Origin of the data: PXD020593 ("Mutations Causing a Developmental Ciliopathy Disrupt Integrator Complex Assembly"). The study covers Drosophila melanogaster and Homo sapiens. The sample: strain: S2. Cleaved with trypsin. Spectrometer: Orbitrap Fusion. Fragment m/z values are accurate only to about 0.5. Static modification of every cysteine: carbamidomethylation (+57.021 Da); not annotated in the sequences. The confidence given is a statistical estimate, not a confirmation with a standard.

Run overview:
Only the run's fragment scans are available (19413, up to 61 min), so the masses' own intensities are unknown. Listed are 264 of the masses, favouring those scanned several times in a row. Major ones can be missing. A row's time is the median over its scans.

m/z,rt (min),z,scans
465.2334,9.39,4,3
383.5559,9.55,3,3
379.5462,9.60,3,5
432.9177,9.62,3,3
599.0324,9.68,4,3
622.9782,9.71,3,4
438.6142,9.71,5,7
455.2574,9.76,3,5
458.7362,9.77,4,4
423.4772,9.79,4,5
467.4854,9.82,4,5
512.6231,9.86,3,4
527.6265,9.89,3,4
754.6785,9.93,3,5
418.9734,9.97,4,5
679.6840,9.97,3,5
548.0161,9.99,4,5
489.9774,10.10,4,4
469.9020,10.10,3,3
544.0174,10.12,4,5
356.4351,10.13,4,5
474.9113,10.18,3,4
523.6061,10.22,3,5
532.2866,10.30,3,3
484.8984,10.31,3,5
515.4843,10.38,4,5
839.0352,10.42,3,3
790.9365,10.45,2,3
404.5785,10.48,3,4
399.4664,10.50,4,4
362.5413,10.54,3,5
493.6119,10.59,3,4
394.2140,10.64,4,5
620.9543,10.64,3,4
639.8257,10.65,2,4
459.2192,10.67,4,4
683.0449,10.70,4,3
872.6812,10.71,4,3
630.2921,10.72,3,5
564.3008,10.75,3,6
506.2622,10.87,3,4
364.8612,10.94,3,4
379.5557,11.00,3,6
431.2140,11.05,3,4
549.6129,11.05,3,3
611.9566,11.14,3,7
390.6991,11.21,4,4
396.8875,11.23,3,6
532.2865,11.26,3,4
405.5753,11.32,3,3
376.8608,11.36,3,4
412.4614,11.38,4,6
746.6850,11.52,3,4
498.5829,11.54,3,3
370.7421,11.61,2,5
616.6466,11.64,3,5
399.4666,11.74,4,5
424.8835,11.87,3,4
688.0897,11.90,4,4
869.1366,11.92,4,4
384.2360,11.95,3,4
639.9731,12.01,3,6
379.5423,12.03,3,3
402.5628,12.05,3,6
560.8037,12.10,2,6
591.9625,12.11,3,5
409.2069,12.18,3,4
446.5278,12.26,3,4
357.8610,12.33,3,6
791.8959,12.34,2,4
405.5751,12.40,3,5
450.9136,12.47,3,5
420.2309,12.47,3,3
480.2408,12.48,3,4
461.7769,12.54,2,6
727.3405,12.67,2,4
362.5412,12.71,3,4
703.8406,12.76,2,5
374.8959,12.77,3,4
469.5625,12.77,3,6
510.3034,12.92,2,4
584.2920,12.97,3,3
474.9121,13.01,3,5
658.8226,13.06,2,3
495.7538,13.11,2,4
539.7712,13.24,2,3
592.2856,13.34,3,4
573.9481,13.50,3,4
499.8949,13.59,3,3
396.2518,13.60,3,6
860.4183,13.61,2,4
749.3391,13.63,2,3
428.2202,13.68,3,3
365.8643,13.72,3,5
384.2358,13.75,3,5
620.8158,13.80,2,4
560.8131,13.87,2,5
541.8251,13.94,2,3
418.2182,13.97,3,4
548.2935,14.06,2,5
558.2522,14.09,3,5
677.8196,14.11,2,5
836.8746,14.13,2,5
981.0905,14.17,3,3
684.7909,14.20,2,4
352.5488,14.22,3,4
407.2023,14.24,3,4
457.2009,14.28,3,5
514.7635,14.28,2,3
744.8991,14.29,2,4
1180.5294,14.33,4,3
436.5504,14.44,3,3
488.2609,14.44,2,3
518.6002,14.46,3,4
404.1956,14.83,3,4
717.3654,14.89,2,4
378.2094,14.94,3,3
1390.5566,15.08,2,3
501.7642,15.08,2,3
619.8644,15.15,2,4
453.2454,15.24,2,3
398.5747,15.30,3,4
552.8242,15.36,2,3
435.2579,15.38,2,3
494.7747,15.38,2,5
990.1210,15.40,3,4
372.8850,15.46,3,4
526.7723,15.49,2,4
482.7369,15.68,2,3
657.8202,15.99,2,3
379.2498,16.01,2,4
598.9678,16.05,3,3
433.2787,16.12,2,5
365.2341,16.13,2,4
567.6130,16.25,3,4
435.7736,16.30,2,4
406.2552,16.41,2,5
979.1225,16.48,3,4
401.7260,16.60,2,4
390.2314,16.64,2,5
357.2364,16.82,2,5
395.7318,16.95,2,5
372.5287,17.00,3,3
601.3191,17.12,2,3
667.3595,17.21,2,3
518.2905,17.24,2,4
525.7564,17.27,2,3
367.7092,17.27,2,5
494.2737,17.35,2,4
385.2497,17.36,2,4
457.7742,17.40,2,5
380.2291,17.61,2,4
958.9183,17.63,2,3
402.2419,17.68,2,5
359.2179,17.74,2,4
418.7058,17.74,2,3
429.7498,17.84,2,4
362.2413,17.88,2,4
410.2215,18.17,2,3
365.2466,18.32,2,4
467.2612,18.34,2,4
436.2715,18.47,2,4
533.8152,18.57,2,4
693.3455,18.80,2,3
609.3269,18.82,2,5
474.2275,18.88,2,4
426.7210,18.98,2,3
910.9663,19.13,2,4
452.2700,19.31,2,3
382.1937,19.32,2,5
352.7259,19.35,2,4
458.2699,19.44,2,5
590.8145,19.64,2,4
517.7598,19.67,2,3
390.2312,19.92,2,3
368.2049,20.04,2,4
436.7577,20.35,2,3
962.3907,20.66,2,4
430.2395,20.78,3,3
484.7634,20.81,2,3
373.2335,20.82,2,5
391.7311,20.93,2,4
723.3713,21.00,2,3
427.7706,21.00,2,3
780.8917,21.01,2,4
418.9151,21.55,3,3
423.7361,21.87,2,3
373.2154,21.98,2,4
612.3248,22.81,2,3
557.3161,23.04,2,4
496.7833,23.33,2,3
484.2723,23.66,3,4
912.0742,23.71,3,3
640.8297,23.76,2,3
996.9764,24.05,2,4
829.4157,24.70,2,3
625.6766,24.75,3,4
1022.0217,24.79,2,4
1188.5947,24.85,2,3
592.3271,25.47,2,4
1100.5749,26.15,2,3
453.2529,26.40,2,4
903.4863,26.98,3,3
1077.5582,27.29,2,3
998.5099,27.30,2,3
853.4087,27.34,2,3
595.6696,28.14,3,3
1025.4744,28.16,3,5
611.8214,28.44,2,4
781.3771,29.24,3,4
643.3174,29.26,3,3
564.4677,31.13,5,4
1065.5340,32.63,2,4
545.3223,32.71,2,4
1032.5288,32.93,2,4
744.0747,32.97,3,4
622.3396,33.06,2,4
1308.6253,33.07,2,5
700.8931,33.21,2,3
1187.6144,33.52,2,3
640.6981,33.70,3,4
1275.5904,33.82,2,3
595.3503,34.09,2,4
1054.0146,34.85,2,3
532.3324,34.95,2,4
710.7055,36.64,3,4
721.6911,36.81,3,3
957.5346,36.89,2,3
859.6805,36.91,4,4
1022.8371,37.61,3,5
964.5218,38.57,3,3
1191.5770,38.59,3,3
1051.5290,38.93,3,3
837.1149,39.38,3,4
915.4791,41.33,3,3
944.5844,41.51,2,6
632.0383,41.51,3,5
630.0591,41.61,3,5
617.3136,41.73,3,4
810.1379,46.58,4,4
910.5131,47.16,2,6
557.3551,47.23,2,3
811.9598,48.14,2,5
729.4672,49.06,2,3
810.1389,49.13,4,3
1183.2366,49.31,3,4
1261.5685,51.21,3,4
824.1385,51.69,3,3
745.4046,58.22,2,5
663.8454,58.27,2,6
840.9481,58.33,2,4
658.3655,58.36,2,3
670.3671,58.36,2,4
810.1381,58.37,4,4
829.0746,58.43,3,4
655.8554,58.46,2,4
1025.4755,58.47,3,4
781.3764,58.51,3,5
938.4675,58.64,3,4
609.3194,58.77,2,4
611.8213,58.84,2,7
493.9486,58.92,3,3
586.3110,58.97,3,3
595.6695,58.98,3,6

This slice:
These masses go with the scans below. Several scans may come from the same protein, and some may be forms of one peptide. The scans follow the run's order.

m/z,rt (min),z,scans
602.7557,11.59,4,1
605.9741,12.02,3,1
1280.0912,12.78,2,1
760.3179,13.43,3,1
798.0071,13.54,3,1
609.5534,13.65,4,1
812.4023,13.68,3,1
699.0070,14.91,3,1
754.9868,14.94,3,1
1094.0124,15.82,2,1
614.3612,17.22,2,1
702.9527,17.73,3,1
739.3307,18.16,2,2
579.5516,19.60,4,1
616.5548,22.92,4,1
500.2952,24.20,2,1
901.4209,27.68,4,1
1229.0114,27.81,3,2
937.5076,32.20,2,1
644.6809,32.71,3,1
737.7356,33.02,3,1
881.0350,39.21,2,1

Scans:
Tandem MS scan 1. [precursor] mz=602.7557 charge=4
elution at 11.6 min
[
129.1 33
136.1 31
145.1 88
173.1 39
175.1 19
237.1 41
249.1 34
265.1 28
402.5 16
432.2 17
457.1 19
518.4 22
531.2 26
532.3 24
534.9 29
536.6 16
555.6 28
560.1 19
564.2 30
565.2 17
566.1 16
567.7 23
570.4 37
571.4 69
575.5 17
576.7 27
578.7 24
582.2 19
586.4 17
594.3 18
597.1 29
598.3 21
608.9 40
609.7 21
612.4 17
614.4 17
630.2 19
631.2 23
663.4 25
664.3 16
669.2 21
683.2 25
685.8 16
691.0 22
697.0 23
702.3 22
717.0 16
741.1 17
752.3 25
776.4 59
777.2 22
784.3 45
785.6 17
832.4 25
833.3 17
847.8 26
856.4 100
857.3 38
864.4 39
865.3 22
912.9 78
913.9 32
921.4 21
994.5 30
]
Assignment: TAM[Oxidation]TYICGECHHENEMRPR
Reliability: very strong
Runners-up: none in contention
Fragment assignments: 856.4 = y13^2; 145.1 = a2; 912.9 = y14^2; 571.4 = y13^3; 776.4 = y12^2; 608.9 = y14^3; 173.1 = b2; 136.1 = Y immonium; 994.5 = y15^2; 534.9 = y8^2; 663.4 = y15^3; 683.2 = y10^2; 175.1 = y1

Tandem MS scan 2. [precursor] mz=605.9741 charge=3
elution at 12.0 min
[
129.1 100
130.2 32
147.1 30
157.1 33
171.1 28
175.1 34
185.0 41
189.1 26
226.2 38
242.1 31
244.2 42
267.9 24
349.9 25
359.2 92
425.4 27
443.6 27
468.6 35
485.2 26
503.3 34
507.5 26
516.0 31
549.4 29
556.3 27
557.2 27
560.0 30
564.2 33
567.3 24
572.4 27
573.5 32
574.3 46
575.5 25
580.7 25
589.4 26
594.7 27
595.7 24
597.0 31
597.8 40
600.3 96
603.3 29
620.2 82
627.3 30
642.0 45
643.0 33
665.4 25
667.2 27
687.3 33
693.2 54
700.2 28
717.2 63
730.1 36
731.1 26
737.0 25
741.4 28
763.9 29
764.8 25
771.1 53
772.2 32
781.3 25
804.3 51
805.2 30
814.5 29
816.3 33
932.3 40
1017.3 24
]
Assignment: KPSQMQAIQSPPSSSSR
Reliability: very strong
Runners-up: none in contention
Fragment assignments: 359.2 = y7^2; 620.2 = y6; 717.2 = y7; 771.1 = b7; 804.3 = y8; 932.3 = y9; 226.2 = b2; 175.1 = y1; 157.1 = b3^2 or y1-H2O; 772.2 = b7+i; 805.2 = y8+i; 603.3 = y6-NH3; 700.2 = b6; 572.4 = b5

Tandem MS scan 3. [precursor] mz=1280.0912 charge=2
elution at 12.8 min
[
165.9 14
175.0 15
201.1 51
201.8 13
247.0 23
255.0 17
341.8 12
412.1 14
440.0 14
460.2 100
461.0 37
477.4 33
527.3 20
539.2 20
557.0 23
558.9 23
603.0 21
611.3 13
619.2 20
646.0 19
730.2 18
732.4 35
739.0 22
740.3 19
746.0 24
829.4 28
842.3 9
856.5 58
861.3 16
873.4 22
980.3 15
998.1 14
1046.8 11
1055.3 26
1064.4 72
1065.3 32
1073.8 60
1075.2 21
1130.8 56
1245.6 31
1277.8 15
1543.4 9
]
Assignment: TVVNPNNNNTSNSNNNNTSVSPTR
Reliability: strong
Runners-up: none in contention
Fragment assignments: 460.2 = y4; 1064.4 = y20-H2O^2; 1073.8 = y20^2; 1130.8 = y21^2; 461.0 = y4+i; 746.0 = y14^2; 558.9 = y5; 739.0 = b7; 646.0 = y6; 861.3 = y8; 175.0 = y1

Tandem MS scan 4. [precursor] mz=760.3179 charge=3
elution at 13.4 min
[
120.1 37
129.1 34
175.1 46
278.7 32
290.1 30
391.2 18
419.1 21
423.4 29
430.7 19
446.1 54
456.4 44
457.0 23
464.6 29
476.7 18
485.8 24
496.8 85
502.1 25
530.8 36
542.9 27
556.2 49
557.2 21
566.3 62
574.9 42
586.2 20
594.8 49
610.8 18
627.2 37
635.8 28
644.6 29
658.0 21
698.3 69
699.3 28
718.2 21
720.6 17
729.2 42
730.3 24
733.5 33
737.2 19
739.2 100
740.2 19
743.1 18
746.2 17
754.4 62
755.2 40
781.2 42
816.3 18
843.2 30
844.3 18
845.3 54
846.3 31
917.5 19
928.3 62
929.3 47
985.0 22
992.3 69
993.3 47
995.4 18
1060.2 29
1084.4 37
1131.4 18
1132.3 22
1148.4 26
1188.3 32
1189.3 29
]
Assignment: RECPGENCGAGVFM[Oxidation]AAHEDR
Reliability: very strong
Runners-up: none in contention
Fragment assignments: 496.8 = y8^2; 698.3 = y6; 992.3 = y8; 566.3 = b10^2; 754.4 = precursor-H2O^3; 845.3 = y7; 446.1 = b3; 556.2 = y4; 594.8 = b11^2; 993.3 = y8+i; 175.1 = y1; 729.2 = b6; 574.9 = y10^2; 627.2 = y5; 120.1 = F immonium; 530.8 = b9^2; 129.1 = a1; 1188.3 = b11; 278.7 = y4^2; 846.3 = y7+i; 843.2 = b7; 290.1 = y2; 1060.2 = b9; 1189.3 = b11+i; 423.4 = y7^2; 644.6 = b12^2; 699.3 = y6+i; 1148.4 = y10; 502.1 = b8^2; 730.3 = b6+i; 419.1 = y3; 718.2 = b13^2; 557.2 = y4+i; 586.2 = b11-NH3^2 or b11-H2O^2; 917.5 = y17^2; 995.4 = b18^2; 844.3 = b7+i; 1131.4 = b10

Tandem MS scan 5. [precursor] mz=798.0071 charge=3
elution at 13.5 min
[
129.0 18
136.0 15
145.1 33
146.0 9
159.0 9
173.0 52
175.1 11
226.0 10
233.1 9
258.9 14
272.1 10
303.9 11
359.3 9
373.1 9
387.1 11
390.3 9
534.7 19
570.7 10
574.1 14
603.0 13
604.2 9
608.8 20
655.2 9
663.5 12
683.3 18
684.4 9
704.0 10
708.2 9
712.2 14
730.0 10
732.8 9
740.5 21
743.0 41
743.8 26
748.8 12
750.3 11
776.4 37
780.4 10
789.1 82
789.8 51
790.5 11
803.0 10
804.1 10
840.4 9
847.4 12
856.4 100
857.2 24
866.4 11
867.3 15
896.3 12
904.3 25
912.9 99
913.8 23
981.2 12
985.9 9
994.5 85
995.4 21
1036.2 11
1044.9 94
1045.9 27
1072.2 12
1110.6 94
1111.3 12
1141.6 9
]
Relative to scan 1, the neutral mass is about 15.99 Da lighter. Recurring here: scan 1's b2, y1, y8^2, y10^2, y12^2, y13^2, y14^2 and y15^2.
Assignment: TAMTYICGECHHENEMRPR
Reliability: very strong
Runners-up: none in contention
Fragment assignments: 856.4 = y13^2; 912.9 = y14^2; 1044.9 = y16^2; 1110.6 = y17^2; 994.5 = y15^2; 173.0 = b2; 776.4 = y12^2; 145.1 = a2; 534.7 = y8^2; 683.3 = y10^2; 136.0 = Y immonium; 175.1 = y1; 272.1 = y2

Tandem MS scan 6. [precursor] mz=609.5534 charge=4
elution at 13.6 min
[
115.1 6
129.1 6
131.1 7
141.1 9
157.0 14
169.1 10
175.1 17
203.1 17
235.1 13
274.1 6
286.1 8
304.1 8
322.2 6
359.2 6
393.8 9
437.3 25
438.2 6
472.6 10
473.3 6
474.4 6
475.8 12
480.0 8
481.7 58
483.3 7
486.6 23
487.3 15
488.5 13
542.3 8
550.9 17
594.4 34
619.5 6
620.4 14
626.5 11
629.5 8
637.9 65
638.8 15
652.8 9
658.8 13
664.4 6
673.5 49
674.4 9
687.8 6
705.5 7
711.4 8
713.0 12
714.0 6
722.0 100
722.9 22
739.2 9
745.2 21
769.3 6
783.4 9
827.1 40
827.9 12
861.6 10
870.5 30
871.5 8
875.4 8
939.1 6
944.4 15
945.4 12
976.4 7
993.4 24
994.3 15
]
Assignment: SDTASPHSPLPASSQVSPSSRPSR
Reliability: very strong
Runners-up: none in contention
Fragment assignments: 722.0 = y14^2; 637.9 = y12^2; 481.7 = y14^3; 673.5 = y13^2; 827.1 = y16^2; 594.4 = y11^2; 870.5 = y17^2; 437.3 = y8^2; 993.4 = b10; 486.6 = y9^2; 745.2 = y22^3; 550.9 = y10^2; 203.1 = b2; 175.1 = y1; 994.3 = b10+i; 157.0 = y1-H2O; 658.8 = y19^3; 713.0 = y14-H2O^2; 626.5 = y18^3; 861.6 = y17-H2O^2; 783.4 = b8; 393.8 = y7^2; 304.1 = b3; 286.1 = b3-H2O; 939.1 = y18^2; 664.4 = y13-H2O^2; 359.2 = y3

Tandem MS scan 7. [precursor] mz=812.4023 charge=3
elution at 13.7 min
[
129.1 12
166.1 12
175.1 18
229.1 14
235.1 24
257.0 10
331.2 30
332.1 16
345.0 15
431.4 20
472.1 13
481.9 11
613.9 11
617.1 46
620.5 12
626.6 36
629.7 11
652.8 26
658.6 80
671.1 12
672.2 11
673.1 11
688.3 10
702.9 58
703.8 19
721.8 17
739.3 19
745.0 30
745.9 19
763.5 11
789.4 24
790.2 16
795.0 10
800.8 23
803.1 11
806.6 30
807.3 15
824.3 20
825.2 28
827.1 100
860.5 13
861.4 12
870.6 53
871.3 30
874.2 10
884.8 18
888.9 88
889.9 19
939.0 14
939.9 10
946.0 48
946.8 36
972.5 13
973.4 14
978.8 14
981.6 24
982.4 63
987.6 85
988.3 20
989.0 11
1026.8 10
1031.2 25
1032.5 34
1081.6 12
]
Same neutral mass as scan 6, in a different charge state and at about the same time. Recurring here: scan 6's y1, y14^2, y14^3, y16^2, y17^2, y18^2, y18^3 and y22^3.
Assignment: SDTASPHSPLPASSQVSPSSRPSR
Reliability: strong
Runners-up: none in contention
Fragment assignments: 827.1 = y16^2; 987.6 = y19^2; 870.6 = y17^2; 626.6 = y18^3; 745.0 = y22^3; 806.6 = precursor-H2O^3; 1031.2 = y20^2; 175.1 = y1; 721.8 = y14^2; 939.0 = y18^2; 972.5 = y9; 481.9 = y14^3; 874.2 = b18^2

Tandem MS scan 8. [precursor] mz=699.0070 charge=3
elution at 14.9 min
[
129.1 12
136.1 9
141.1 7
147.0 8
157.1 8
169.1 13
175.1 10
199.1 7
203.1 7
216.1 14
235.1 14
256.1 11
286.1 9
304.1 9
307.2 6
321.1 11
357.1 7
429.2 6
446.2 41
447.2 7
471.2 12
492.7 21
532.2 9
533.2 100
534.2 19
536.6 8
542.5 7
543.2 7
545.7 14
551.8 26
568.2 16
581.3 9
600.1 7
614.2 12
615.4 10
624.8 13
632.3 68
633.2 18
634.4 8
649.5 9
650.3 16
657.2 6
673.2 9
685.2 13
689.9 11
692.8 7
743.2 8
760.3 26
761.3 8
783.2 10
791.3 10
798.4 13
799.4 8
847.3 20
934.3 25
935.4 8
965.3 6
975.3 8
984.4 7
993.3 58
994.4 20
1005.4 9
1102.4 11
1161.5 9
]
Against scan 6, the neutral mass is about 340.19 Da lighter. The peaks in common include scan 6's b2, b3, b8 and b10. Shifted by that mass, divided by the ion's charge: that scan's y14^2 to 551.8 (y11^2 here), y16^2 to 657.2 (y13^2 here).
Assignment: SDTASPHSPLPASSQVSPSSR
Reliability: very strong
Runners-up: none in contention
Fragment assignments: 533.2 = y5; 632.3 = y6; 993.3 = b10; 446.2 = y4; 551.8 = y11^2; 760.3 = y7; 934.3 = y9; 847.3 = y8; 994.4 = b10+i; 534.2 = y5+i; 633.2 = y6+i; 545.7 = b11^2; 624.8 = b13^2; 614.2 = y6-H2O; 1102.4 = y11; 783.2 = b8; 175.1 = y1 or y3^2; 1005.4 = y10; 304.1 = b3; 581.3 = b12^2; 286.1 = b3-H2O; 1161.5 = b12; 743.2 = y7-NH3; 157.1 = y1-H2O; 536.6 = b11-H2O^2; 761.3 = y7+i; 935.4 = y9+i; 975.3 = b10-H2O; 203.1 = b2; 357.1 = b4-H2O; 447.2 = y4+i; 657.2 = y13^2; 429.2 = y4-NH3

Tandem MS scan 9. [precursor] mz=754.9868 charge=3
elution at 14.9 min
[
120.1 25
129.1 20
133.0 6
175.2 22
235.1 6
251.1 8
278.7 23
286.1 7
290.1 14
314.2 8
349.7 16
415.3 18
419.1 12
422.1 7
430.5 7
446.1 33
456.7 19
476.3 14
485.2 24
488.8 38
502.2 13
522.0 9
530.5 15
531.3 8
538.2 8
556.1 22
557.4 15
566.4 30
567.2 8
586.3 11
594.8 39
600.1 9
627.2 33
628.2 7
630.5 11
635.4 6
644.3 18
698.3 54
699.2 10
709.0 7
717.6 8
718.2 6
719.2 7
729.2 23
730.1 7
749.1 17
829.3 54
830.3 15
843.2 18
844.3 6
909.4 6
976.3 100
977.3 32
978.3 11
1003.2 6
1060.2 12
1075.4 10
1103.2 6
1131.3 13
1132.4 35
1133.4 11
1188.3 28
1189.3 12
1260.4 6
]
Against scan 4, this peptide measures about 15.99 Da lighter. Recurring here: scan 4's b12^2, y1, y2, y3, y4, y4^2, y5 and y6. Shifted by that mass, divided by the ion's charge: that scan's y7 to 829.3, y7^2 to 415.3, y8 to 976.3, y8^2 to 488.8, y10 to 1132.4.
Assignment: RECPGENCGAGVFMAAHEDR
Reliability: very strong
Runners-up: none in contention
Fragment assignments: 976.3 = y8; 698.3 = y6; 829.3 = y7; 594.8 = b11^2; 488.8 = y8^2; 1132.4 = y10; 446.1 = b3; 627.2 = y5; 977.3 = y8+i; 566.4 = b10^2; 1188.3 = b11; 120.1 = F immonium; 278.7 = y4^2; 729.2 = b6; 556.1 = y4; 175.2 = y1; 129.1 = a1; 644.3 = b12^2; 843.2 = b7; 415.3 = y7^2; 749.1 = precursor-H2O^3; 349.7 = y6^2; 830.3 = y7+i; 530.5 = b9^2; 290.1 = y2; 502.2 = b8^2; 1131.3 = b10; 1060.2 = b9; 1189.3 = b11+i; 419.1 = y3; 1133.4 = y10+i; 1075.4 = y9; 699.2 = y6+i; 600.1 = b5; 314.2 = y5^2; 717.6 = b13^2; 628.2 = y5+i; 730.1 = b6+i; 422.1 = b7^2; 286.1 = b2; 1260.4 = y12; 1003.2 = b8; 909.4 = y17^2; 844.3 = b7+i

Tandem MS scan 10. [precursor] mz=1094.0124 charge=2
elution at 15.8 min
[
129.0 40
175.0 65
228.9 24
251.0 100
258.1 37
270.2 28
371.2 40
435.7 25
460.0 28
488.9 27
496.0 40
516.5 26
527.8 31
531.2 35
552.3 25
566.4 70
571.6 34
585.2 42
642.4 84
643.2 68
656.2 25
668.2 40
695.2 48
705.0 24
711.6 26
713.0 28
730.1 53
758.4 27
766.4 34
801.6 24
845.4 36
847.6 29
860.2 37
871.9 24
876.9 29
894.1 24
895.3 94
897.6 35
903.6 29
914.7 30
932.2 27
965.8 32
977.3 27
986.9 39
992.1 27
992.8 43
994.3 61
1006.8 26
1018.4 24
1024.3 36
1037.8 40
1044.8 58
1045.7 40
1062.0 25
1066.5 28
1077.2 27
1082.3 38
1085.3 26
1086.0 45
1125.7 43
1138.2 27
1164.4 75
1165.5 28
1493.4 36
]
Assignment: LHAEDEAQEGIVSSSGESSVR
Reliability: very strong
Runners-up: none in contention
Fragment assignments: 251.0 = b2; 895.3 = y9; 1164.4 = y12; 566.4 = b5; 175.0 = y1; 994.3 = y10; 695.2 = b6; 1037.8 = y20^2; 766.4 = b7; 1165.5 = y12+i; 977.3 = y10-NH3; 488.9 = y10-H2O^2; 1085.3 = precursor-H2O^2; 711.6 = y14^2; 894.1 = b8

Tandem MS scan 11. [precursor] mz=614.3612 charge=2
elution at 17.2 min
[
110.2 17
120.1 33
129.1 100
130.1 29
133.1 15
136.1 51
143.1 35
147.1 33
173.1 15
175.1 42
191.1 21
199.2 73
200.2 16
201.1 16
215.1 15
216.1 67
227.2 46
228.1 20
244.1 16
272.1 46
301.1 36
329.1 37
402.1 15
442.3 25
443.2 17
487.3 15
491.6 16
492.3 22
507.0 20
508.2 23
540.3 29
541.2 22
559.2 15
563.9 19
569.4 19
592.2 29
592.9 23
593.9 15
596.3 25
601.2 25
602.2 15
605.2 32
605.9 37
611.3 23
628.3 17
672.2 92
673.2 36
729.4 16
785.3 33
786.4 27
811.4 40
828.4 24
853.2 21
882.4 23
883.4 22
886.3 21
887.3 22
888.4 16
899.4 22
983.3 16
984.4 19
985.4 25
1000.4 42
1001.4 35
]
Assignment: TNLASISLRPR
Reliability: very strong
Runners-up: none in contention
Fragment assignments: 216.1 = b2; 272.1 = y2; 175.1 = y1; 329.1 = b3; 301.1 = a3; 605.2 = precursor-H2O^2; 828.4 = y7; 611.3 = y5-NH3; 899.4 = y8; 507.0 = y9^2; 563.9 = y10^2; 628.3 = y5; 487.3 = b5

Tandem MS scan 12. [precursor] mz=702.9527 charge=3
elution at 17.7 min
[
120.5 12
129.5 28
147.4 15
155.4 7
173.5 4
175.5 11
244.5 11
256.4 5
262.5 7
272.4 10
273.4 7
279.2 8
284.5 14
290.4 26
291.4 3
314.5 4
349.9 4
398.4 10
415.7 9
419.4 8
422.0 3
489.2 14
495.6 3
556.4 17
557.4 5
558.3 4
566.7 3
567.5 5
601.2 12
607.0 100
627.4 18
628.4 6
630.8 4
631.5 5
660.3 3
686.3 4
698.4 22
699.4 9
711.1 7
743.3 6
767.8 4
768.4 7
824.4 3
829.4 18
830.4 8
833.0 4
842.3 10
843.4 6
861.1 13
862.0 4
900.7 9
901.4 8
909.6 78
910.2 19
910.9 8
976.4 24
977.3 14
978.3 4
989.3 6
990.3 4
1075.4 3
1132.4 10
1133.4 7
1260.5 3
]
Compared with scan 9, this peptide measures about 156.10 Da lighter. Recurring here: scan 9's y4, y5, y6, y6^2, y7, y8, y8^2 and y10.
Assignment: ECPGENCGAGVFMAAHEDR
Reliability: very strong
Runners-up: none in contention
Fragment assignments: 607.0 = y17^3; 909.6 = y17^2 or b17^2; 290.4 = y2 or b2; 976.4 = y8; 698.4 = y6; 829.4 = y7; 627.4 = y5; 556.4 = y4; 977.3 = y8+i; 489.2 = y8^2; 861.1 = y16^2; 272.4 = y2-H2O or b2-H2O; 1132.4 = y10; 699.4 = y6+i; 900.7 = b17-H2O^2 or y17-H2O^2; 419.4 = y3; 711.1 = y13^2; 1133.4 = y10+i; 628.4 = y5+i; 349.9 = y6^2

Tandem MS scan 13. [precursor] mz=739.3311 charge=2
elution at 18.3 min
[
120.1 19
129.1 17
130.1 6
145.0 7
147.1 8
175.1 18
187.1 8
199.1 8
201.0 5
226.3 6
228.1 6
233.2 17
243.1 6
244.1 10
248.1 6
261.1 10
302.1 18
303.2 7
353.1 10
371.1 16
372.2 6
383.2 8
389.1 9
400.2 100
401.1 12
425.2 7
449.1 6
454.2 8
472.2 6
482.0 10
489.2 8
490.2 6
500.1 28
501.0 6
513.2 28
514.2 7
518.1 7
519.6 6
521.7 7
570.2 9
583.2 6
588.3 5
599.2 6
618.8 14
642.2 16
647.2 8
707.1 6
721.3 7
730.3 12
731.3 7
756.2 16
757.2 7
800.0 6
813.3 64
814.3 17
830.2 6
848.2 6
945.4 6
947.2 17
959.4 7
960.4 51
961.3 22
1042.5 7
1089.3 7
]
Assignment: no reliable match

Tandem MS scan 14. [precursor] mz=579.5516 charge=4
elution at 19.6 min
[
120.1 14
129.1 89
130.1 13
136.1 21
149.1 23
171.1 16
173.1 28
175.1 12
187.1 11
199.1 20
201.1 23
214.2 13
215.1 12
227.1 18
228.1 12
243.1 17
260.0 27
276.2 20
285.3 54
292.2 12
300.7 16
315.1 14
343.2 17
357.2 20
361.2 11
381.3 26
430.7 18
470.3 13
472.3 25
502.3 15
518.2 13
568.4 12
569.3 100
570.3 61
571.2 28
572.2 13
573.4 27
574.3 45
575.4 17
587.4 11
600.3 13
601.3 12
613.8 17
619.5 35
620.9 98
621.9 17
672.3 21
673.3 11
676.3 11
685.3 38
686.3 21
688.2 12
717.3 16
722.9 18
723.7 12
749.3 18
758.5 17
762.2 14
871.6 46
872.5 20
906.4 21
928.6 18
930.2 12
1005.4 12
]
Assignment: MQTVNPEFKPPADYKPPVTR
Reliability: very strong
Runners-up: none in contention
Fragment assignments: 569.3 = y5; 620.9 = y11^2; 285.3 = y5^2; 871.6 = y15^2; 574.3 = b5; 685.3 = y12^2; 619.5 = y16^3; 260.0 = b2; 472.3 = y4; 136.1 = Y immonium; 276.2 = y2; 357.2 = y3-H2O; 430.7 = y7^2; 928.6 = y16^2; 575.4 = b5+i; 758.5 = y13^2; 120.1 = F immonium; 175.1 = y1; 361.2 = b3

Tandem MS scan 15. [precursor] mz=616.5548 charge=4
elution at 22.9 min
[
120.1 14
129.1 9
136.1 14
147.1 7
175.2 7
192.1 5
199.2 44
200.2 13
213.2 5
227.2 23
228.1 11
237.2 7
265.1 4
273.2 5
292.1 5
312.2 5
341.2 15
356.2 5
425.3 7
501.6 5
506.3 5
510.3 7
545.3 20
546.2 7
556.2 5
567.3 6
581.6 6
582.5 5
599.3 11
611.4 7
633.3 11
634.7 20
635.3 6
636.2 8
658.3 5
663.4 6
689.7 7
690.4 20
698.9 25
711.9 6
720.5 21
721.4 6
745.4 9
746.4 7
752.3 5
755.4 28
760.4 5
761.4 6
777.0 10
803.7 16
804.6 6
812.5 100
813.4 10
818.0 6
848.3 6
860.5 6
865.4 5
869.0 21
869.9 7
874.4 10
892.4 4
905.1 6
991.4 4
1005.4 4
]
Assignment: YTYQVANALNYCHLNNVIHR
Reliability: very strong
Runners-up: none in contention
Fragment assignments: 812.5 = y13^2; 720.5 = y11^2; 136.1 = Y immonium; 777.0 = y12^2; 175.2 = y1; 425.3 = y3; 237.2 = a2; 663.4 = y10^2; 506.3 = y4-H2O; 752.3 = y6; 556.2 = b4; 312.2 = y2; 865.4 = y7; 265.1 = b2

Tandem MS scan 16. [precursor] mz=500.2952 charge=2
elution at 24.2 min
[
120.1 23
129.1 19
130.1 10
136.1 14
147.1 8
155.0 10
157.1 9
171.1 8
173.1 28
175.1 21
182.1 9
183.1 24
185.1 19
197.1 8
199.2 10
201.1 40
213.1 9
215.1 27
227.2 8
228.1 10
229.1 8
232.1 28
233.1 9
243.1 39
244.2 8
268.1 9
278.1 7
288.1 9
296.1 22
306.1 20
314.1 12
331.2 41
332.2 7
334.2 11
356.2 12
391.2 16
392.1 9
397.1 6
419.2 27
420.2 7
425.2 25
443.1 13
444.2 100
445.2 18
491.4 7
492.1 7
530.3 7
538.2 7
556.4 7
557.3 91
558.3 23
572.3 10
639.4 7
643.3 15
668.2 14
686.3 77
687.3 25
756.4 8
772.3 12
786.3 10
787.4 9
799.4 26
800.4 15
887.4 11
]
Assignment: EALEILVGR
Reliability: very strong
Runners-up: none in contention
Fragment assignments: 444.2 = y4; 557.3 = y5; 686.3 = y6; 331.2 = y3; 201.1 = b2; 173.1 = a2; 232.1 = y2; 215.1 = y2-NH3; 799.4 = y7; 425.2 = b4-H2O; 687.3 = y6+i; 183.1 = b2-H2O; 558.3 = y5+i; 296.1 = b3-H2O; 175.1 = y1; 445.2 = y4+i; 800.4 = y7+i; 443.1 = b4; 314.1 = b3; 157.1 = y1-H2O; 538.2 = b5-H2O; 556.4 = b5; 491.4 = precursor-H2O^2

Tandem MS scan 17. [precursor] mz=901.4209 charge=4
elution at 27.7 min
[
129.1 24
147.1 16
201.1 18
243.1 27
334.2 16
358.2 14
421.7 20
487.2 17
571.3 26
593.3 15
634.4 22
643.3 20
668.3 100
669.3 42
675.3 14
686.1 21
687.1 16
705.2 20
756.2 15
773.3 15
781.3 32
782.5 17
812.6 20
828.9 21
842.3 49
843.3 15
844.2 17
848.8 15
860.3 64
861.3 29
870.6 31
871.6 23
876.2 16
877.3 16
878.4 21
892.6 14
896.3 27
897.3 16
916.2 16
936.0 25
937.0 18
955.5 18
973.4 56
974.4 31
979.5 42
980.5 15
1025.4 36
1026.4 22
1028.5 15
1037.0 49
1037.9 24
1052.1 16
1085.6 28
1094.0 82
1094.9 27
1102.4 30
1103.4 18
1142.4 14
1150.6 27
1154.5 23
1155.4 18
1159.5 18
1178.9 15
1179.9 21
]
Assignment: KLNNTDSSLEGSGLNDSMDLEDLEEDLPSHTVK
Reliability: very strong
Runners-up: none in contention
Fragment assignments: 668.3 = y6; 1094.0 = y19^2; 860.3 = b8; 973.4 = b9; 842.3 = b8-H2O; 1037.0 = y18^2; 979.5 = y17^2; 669.3 = y6+i; 1025.4 = y9; 781.3 = y7; 870.6 = y15^2; 974.4 = b9+i; 861.3 = b8+i; 896.3 = y8; 1150.6 = y20^2; 571.3 = y5 or b5; 936.0 = y16^2; 1154.5 = y10; 634.4 = y11^2; 1026.4 = y9+i; 878.4 = y8-H2O; 1155.4 = y10+i; 1159.5 = b11; 955.5 = b9-H2O; 782.5 = y7+i; 487.2 = b9^2; 897.3 = y8+i; 147.1 = y1; 773.3 = b7; 1178.9 = y21^2; 756.2 = b7-NH3 or y13^2

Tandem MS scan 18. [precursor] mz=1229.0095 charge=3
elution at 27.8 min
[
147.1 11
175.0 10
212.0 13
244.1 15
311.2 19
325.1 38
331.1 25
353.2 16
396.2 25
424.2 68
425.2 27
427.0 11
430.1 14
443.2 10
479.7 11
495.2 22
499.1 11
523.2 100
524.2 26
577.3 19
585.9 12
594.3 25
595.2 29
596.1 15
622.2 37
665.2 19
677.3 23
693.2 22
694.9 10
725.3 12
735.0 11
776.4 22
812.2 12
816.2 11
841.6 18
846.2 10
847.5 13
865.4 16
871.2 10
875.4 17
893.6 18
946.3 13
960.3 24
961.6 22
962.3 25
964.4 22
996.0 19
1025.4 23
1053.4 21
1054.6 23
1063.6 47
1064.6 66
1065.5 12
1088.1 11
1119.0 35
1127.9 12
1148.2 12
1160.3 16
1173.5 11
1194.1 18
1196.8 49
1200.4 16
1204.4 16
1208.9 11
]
Assignment: VPNLVVATVAPQLQQPPLQQHQQQQTSPVVVSPK via the M+1 peak
Reliability: very weak
Runners-up: VPNLVVATVAPQLQQPPLQQHQQQQ[Deamidated]TSPVVVSPK - very weak; VPNLVVATVAPQLQQ[Deamidated]PPLQQHQQQQTSPVVVSPK - very weak; VPNLVVATVAPQLQQPPLQQHQQQ[Deamidated]QTSPVVVSPK - very weak
Fragment assignments (best match): 523.2 = b5; 424.2 = b4; 1063.6 = y19^2; 622.2 = b6; 425.2 = b4+i; 524.2 = b5+i; 331.1 = y3; 594.3 = a6; 1054.6 = y29^3 or y19-H2O^2; 964.4 = b10; 776.4 = b8-H2O; 311.2 = b3; 1194.1 = b22^2; 875.4 = b9-H2O or y23^3; 865.4 = a9; 244.1 = y2; 430.1 = y4; 725.3 = y7; 1127.9 = y20^2; 147.1 = y1

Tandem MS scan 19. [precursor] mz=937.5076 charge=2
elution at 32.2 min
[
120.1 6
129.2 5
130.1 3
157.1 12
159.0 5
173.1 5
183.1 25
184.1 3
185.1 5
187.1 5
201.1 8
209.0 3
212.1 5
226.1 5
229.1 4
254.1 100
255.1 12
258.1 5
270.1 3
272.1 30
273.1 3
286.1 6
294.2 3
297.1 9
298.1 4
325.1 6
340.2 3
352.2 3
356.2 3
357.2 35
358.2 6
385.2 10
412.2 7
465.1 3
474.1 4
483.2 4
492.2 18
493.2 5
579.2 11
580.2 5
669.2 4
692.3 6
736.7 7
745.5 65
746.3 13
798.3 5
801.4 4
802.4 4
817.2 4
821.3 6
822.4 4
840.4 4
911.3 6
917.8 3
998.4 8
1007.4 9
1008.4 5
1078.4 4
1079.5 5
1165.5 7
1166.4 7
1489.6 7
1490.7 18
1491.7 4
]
Assignment: VTAIPGGLSAWELSPTFK
Reliability: very strong
Runners-up: none in contention
Fragment assignments: 254.1 = b3-H2O; 745.5 = y14^2; 357.2 = a4; 272.1 = b3; 183.1 = b2-H2O; 492.2 = y4; 579.2 = y5; 385.2 = b4; 1007.4 = y8; 201.1 = b2; 1489.6 = y14; 1165.5 = y10; 821.3 = y7; 692.3 = y6; 120.1 = F immonium; 1008.4 = y8+i; 580.2 = y5+i; 173.1 = a2; 159.0 = W immonium; 493.2 = y4+i; 1078.4 = y9; 822.4 = y7+i; 474.1 = y4-H2O; 294.2 = y2

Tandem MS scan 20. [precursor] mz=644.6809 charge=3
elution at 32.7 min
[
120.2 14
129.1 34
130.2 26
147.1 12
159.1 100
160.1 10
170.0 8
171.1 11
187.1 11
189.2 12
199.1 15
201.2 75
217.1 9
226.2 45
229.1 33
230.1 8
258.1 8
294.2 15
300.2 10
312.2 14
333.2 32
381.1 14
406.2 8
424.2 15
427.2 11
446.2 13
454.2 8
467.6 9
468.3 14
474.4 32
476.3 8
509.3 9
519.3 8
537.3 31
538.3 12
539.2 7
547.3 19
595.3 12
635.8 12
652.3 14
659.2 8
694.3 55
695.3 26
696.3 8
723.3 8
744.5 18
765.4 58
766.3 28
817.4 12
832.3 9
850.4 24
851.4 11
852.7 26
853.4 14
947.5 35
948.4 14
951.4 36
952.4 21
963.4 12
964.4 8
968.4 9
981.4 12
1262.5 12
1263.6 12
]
Assignment: ESLDPKPTIWAFTLWK
Reliability: very strong
Runners-up: none in contention
Fragment assignments: 159.1 = W immonium; 765.4 = y6; 694.3 = y5; 951.4 = y7; 129.1 = y1-H2O; 333.2 = y2; 766.3 = y6+i; 695.3 = y5+i; 850.4 = b8-H2O; 952.4 = y7+i; 547.3 = y4; 744.5 = y12^2; 652.3 = b6-H2O; 120.2 = F immonium; 446.2 = y3; 963.4 = b9-H2O; 981.4 = b9; 147.1 = y1; 1262.5 = y10; 1263.6 = y10+i; 427.2 = b4-H2O; 851.4 = b8-H2O+i; 217.1 = b2; 964.4 = b9-H2O+i; 476.3 = y7^2

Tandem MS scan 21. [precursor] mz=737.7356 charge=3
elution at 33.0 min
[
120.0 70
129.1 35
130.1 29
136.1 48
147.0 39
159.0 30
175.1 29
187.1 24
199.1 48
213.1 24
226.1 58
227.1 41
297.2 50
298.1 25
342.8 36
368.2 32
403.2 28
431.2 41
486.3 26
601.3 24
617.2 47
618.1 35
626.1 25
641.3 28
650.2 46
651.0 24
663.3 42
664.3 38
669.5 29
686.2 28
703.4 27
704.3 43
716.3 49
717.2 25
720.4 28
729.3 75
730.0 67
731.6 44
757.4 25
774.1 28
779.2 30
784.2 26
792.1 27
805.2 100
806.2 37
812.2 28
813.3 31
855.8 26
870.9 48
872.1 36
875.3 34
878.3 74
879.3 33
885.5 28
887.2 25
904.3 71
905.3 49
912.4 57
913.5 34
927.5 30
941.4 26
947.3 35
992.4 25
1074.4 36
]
Assignment: ILFVDQPVPQAVVTSWGAQR
Reliability: very strong
Runners-up: none in contention
Fragment assignments: 805.2 = y7; 904.3 = y8; 120.0 = F immonium; 912.4 = b8; 716.3 = b6; 905.3 = y8+i; 199.1 = a2; 617.2 = y5; 650.2 = y12^2; 731.6 = precursor-H2O^3; 704.3 = y6; 431.2 = y4; 806.2 = y7+i; 1074.4 = y10; 913.5 = b8+i; 813.3 = b7; 159.0 = W immonium; 175.1 = y1; 403.2 = y7^2; 641.3 = y12-H2O^2; 686.2 = y6-H2O; 812.2 = y15^2; 717.2 = b6+i

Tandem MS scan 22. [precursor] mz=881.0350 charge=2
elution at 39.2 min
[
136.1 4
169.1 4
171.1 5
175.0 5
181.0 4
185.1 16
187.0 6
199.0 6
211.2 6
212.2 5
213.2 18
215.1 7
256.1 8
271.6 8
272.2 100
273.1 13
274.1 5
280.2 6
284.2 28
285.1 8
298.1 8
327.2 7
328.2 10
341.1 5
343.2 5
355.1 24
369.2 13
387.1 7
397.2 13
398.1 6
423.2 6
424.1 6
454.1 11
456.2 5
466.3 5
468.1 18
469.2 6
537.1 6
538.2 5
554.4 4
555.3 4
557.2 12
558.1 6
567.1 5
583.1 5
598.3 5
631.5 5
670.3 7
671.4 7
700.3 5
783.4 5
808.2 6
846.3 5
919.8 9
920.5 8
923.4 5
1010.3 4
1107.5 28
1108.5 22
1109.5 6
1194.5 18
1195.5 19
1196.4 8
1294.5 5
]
Assignment: VLALAVSPLNLLGIDPR
Reliability: very strong
Runners-up: none in contention
Fragment assignments: 272.2 = y2; 284.2 = b3; 1107.5 = y10; 1108.5 = y10+i; 213.2 = b2; 1194.5 = y11; 468.1 = b5; 185.1 = a2; 397.2 = b4; 369.2 = a4 or y3-H2O; 557.2 = y5; 256.1 = a3; 670.3 = y6; 387.1 = y3; 469.2 = b5+i; 558.1 = y5+i; 175.0 = y1; 783.4 = y7; 554.4 = y10^2

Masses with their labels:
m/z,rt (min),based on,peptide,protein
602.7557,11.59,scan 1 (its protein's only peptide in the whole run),TAM[Oxidation]TYICGECHHENEMRPR,Polr2K (rests on one peptide)
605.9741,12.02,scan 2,KPSQMQAIQSPPSSSSR,SF1
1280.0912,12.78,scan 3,TVVNPNNNNTSNSNNNNTSVSPTR,Chro
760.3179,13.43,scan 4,RECPGENCGAGVFM[Oxidation]AAHEDR,RpS27A
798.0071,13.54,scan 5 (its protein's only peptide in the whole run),TAMTYICGECHHENEMRPR,Polr2K (rests on one peptide)
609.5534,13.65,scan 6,SDTASPHSPLPASSQVSPSSRPSR,Chro
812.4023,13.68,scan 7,SDTASPHSPLPASSQVSPSSRPSR,Chro
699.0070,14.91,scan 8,SDTASPHSPLPASSQVSPSSR,Chro
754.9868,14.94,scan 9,RECPGENCGAGVFMAAHEDR,RpS27A
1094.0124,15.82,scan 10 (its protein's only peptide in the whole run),LHAEDEAQEGIVSSSGESSVR,LD36945p (Q9VK18) (rests on one peptide)
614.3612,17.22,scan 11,TNLASISLRPR,Usp10
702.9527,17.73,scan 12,ECPGENCGAGVFMAAHEDR,RpS27A
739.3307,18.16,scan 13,unknown,-
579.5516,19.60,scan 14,MQTVNPEFKPPADYKPPVTR,SF1
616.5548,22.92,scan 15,YTYQVANALNYCHLNNVIHR,aurB
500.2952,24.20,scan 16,EALEILVGR,Usp10
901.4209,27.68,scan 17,KLNNTDSSLEGSGLNDSMDLEDLEEDLPSHTVK,Chro
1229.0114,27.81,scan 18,VPNLVVATVAPQLQQPPLQQHQQQQTSPVVVSPK via the M+1 peak (only a guess),"Usp10, if the peptide is right"
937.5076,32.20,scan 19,VTAIPGGLSAWELSPTFK,mrn
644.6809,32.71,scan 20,ESLDPKPTIWAFTLWK,Chro
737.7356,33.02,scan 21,ILFVDQPVPQAVVTSWGAQR,mrn
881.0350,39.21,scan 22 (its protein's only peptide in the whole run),VLALAVSPLNLLGIDPR,Trf4-1 (rests on one peptide)

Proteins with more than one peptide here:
- Scans 2 and 14: 2 peptides of Branchpoint-bridging protein (SF1, Q9VEJ1). These scans cover residues 371-390 and 620-636 of its 787 residues.
- Scans 3, 6, 7, 8, 17 and 20: 5 peptides of SD06626p (Chro, Q8T9D1). These scans cover residues 63-78, 138-161, 300-323 and 373-405 of its 926 residues.
- Scans 4, 9 and 12: 2 peptides of Ubiquitin-ribosomal protein eS31 fusion protein (RpS27A, P15357). These scans cover residues 119-138 of its 156 residues.
- Scans 11 and 16: 2 peptides of ubiquitinyl hydrolase 1 (Usp10, Q9W0L7). These scans cover residues 1100-1110 and 1335-1343 of its 1517 residues. Scan 18 may belong here too.
- Scans 19 and 21: 2 peptides of General transcription factor IIH subunit 4 (mrn, Q9VUR1). These scans cover residues 78-97 and 117-134 of its 499 residues.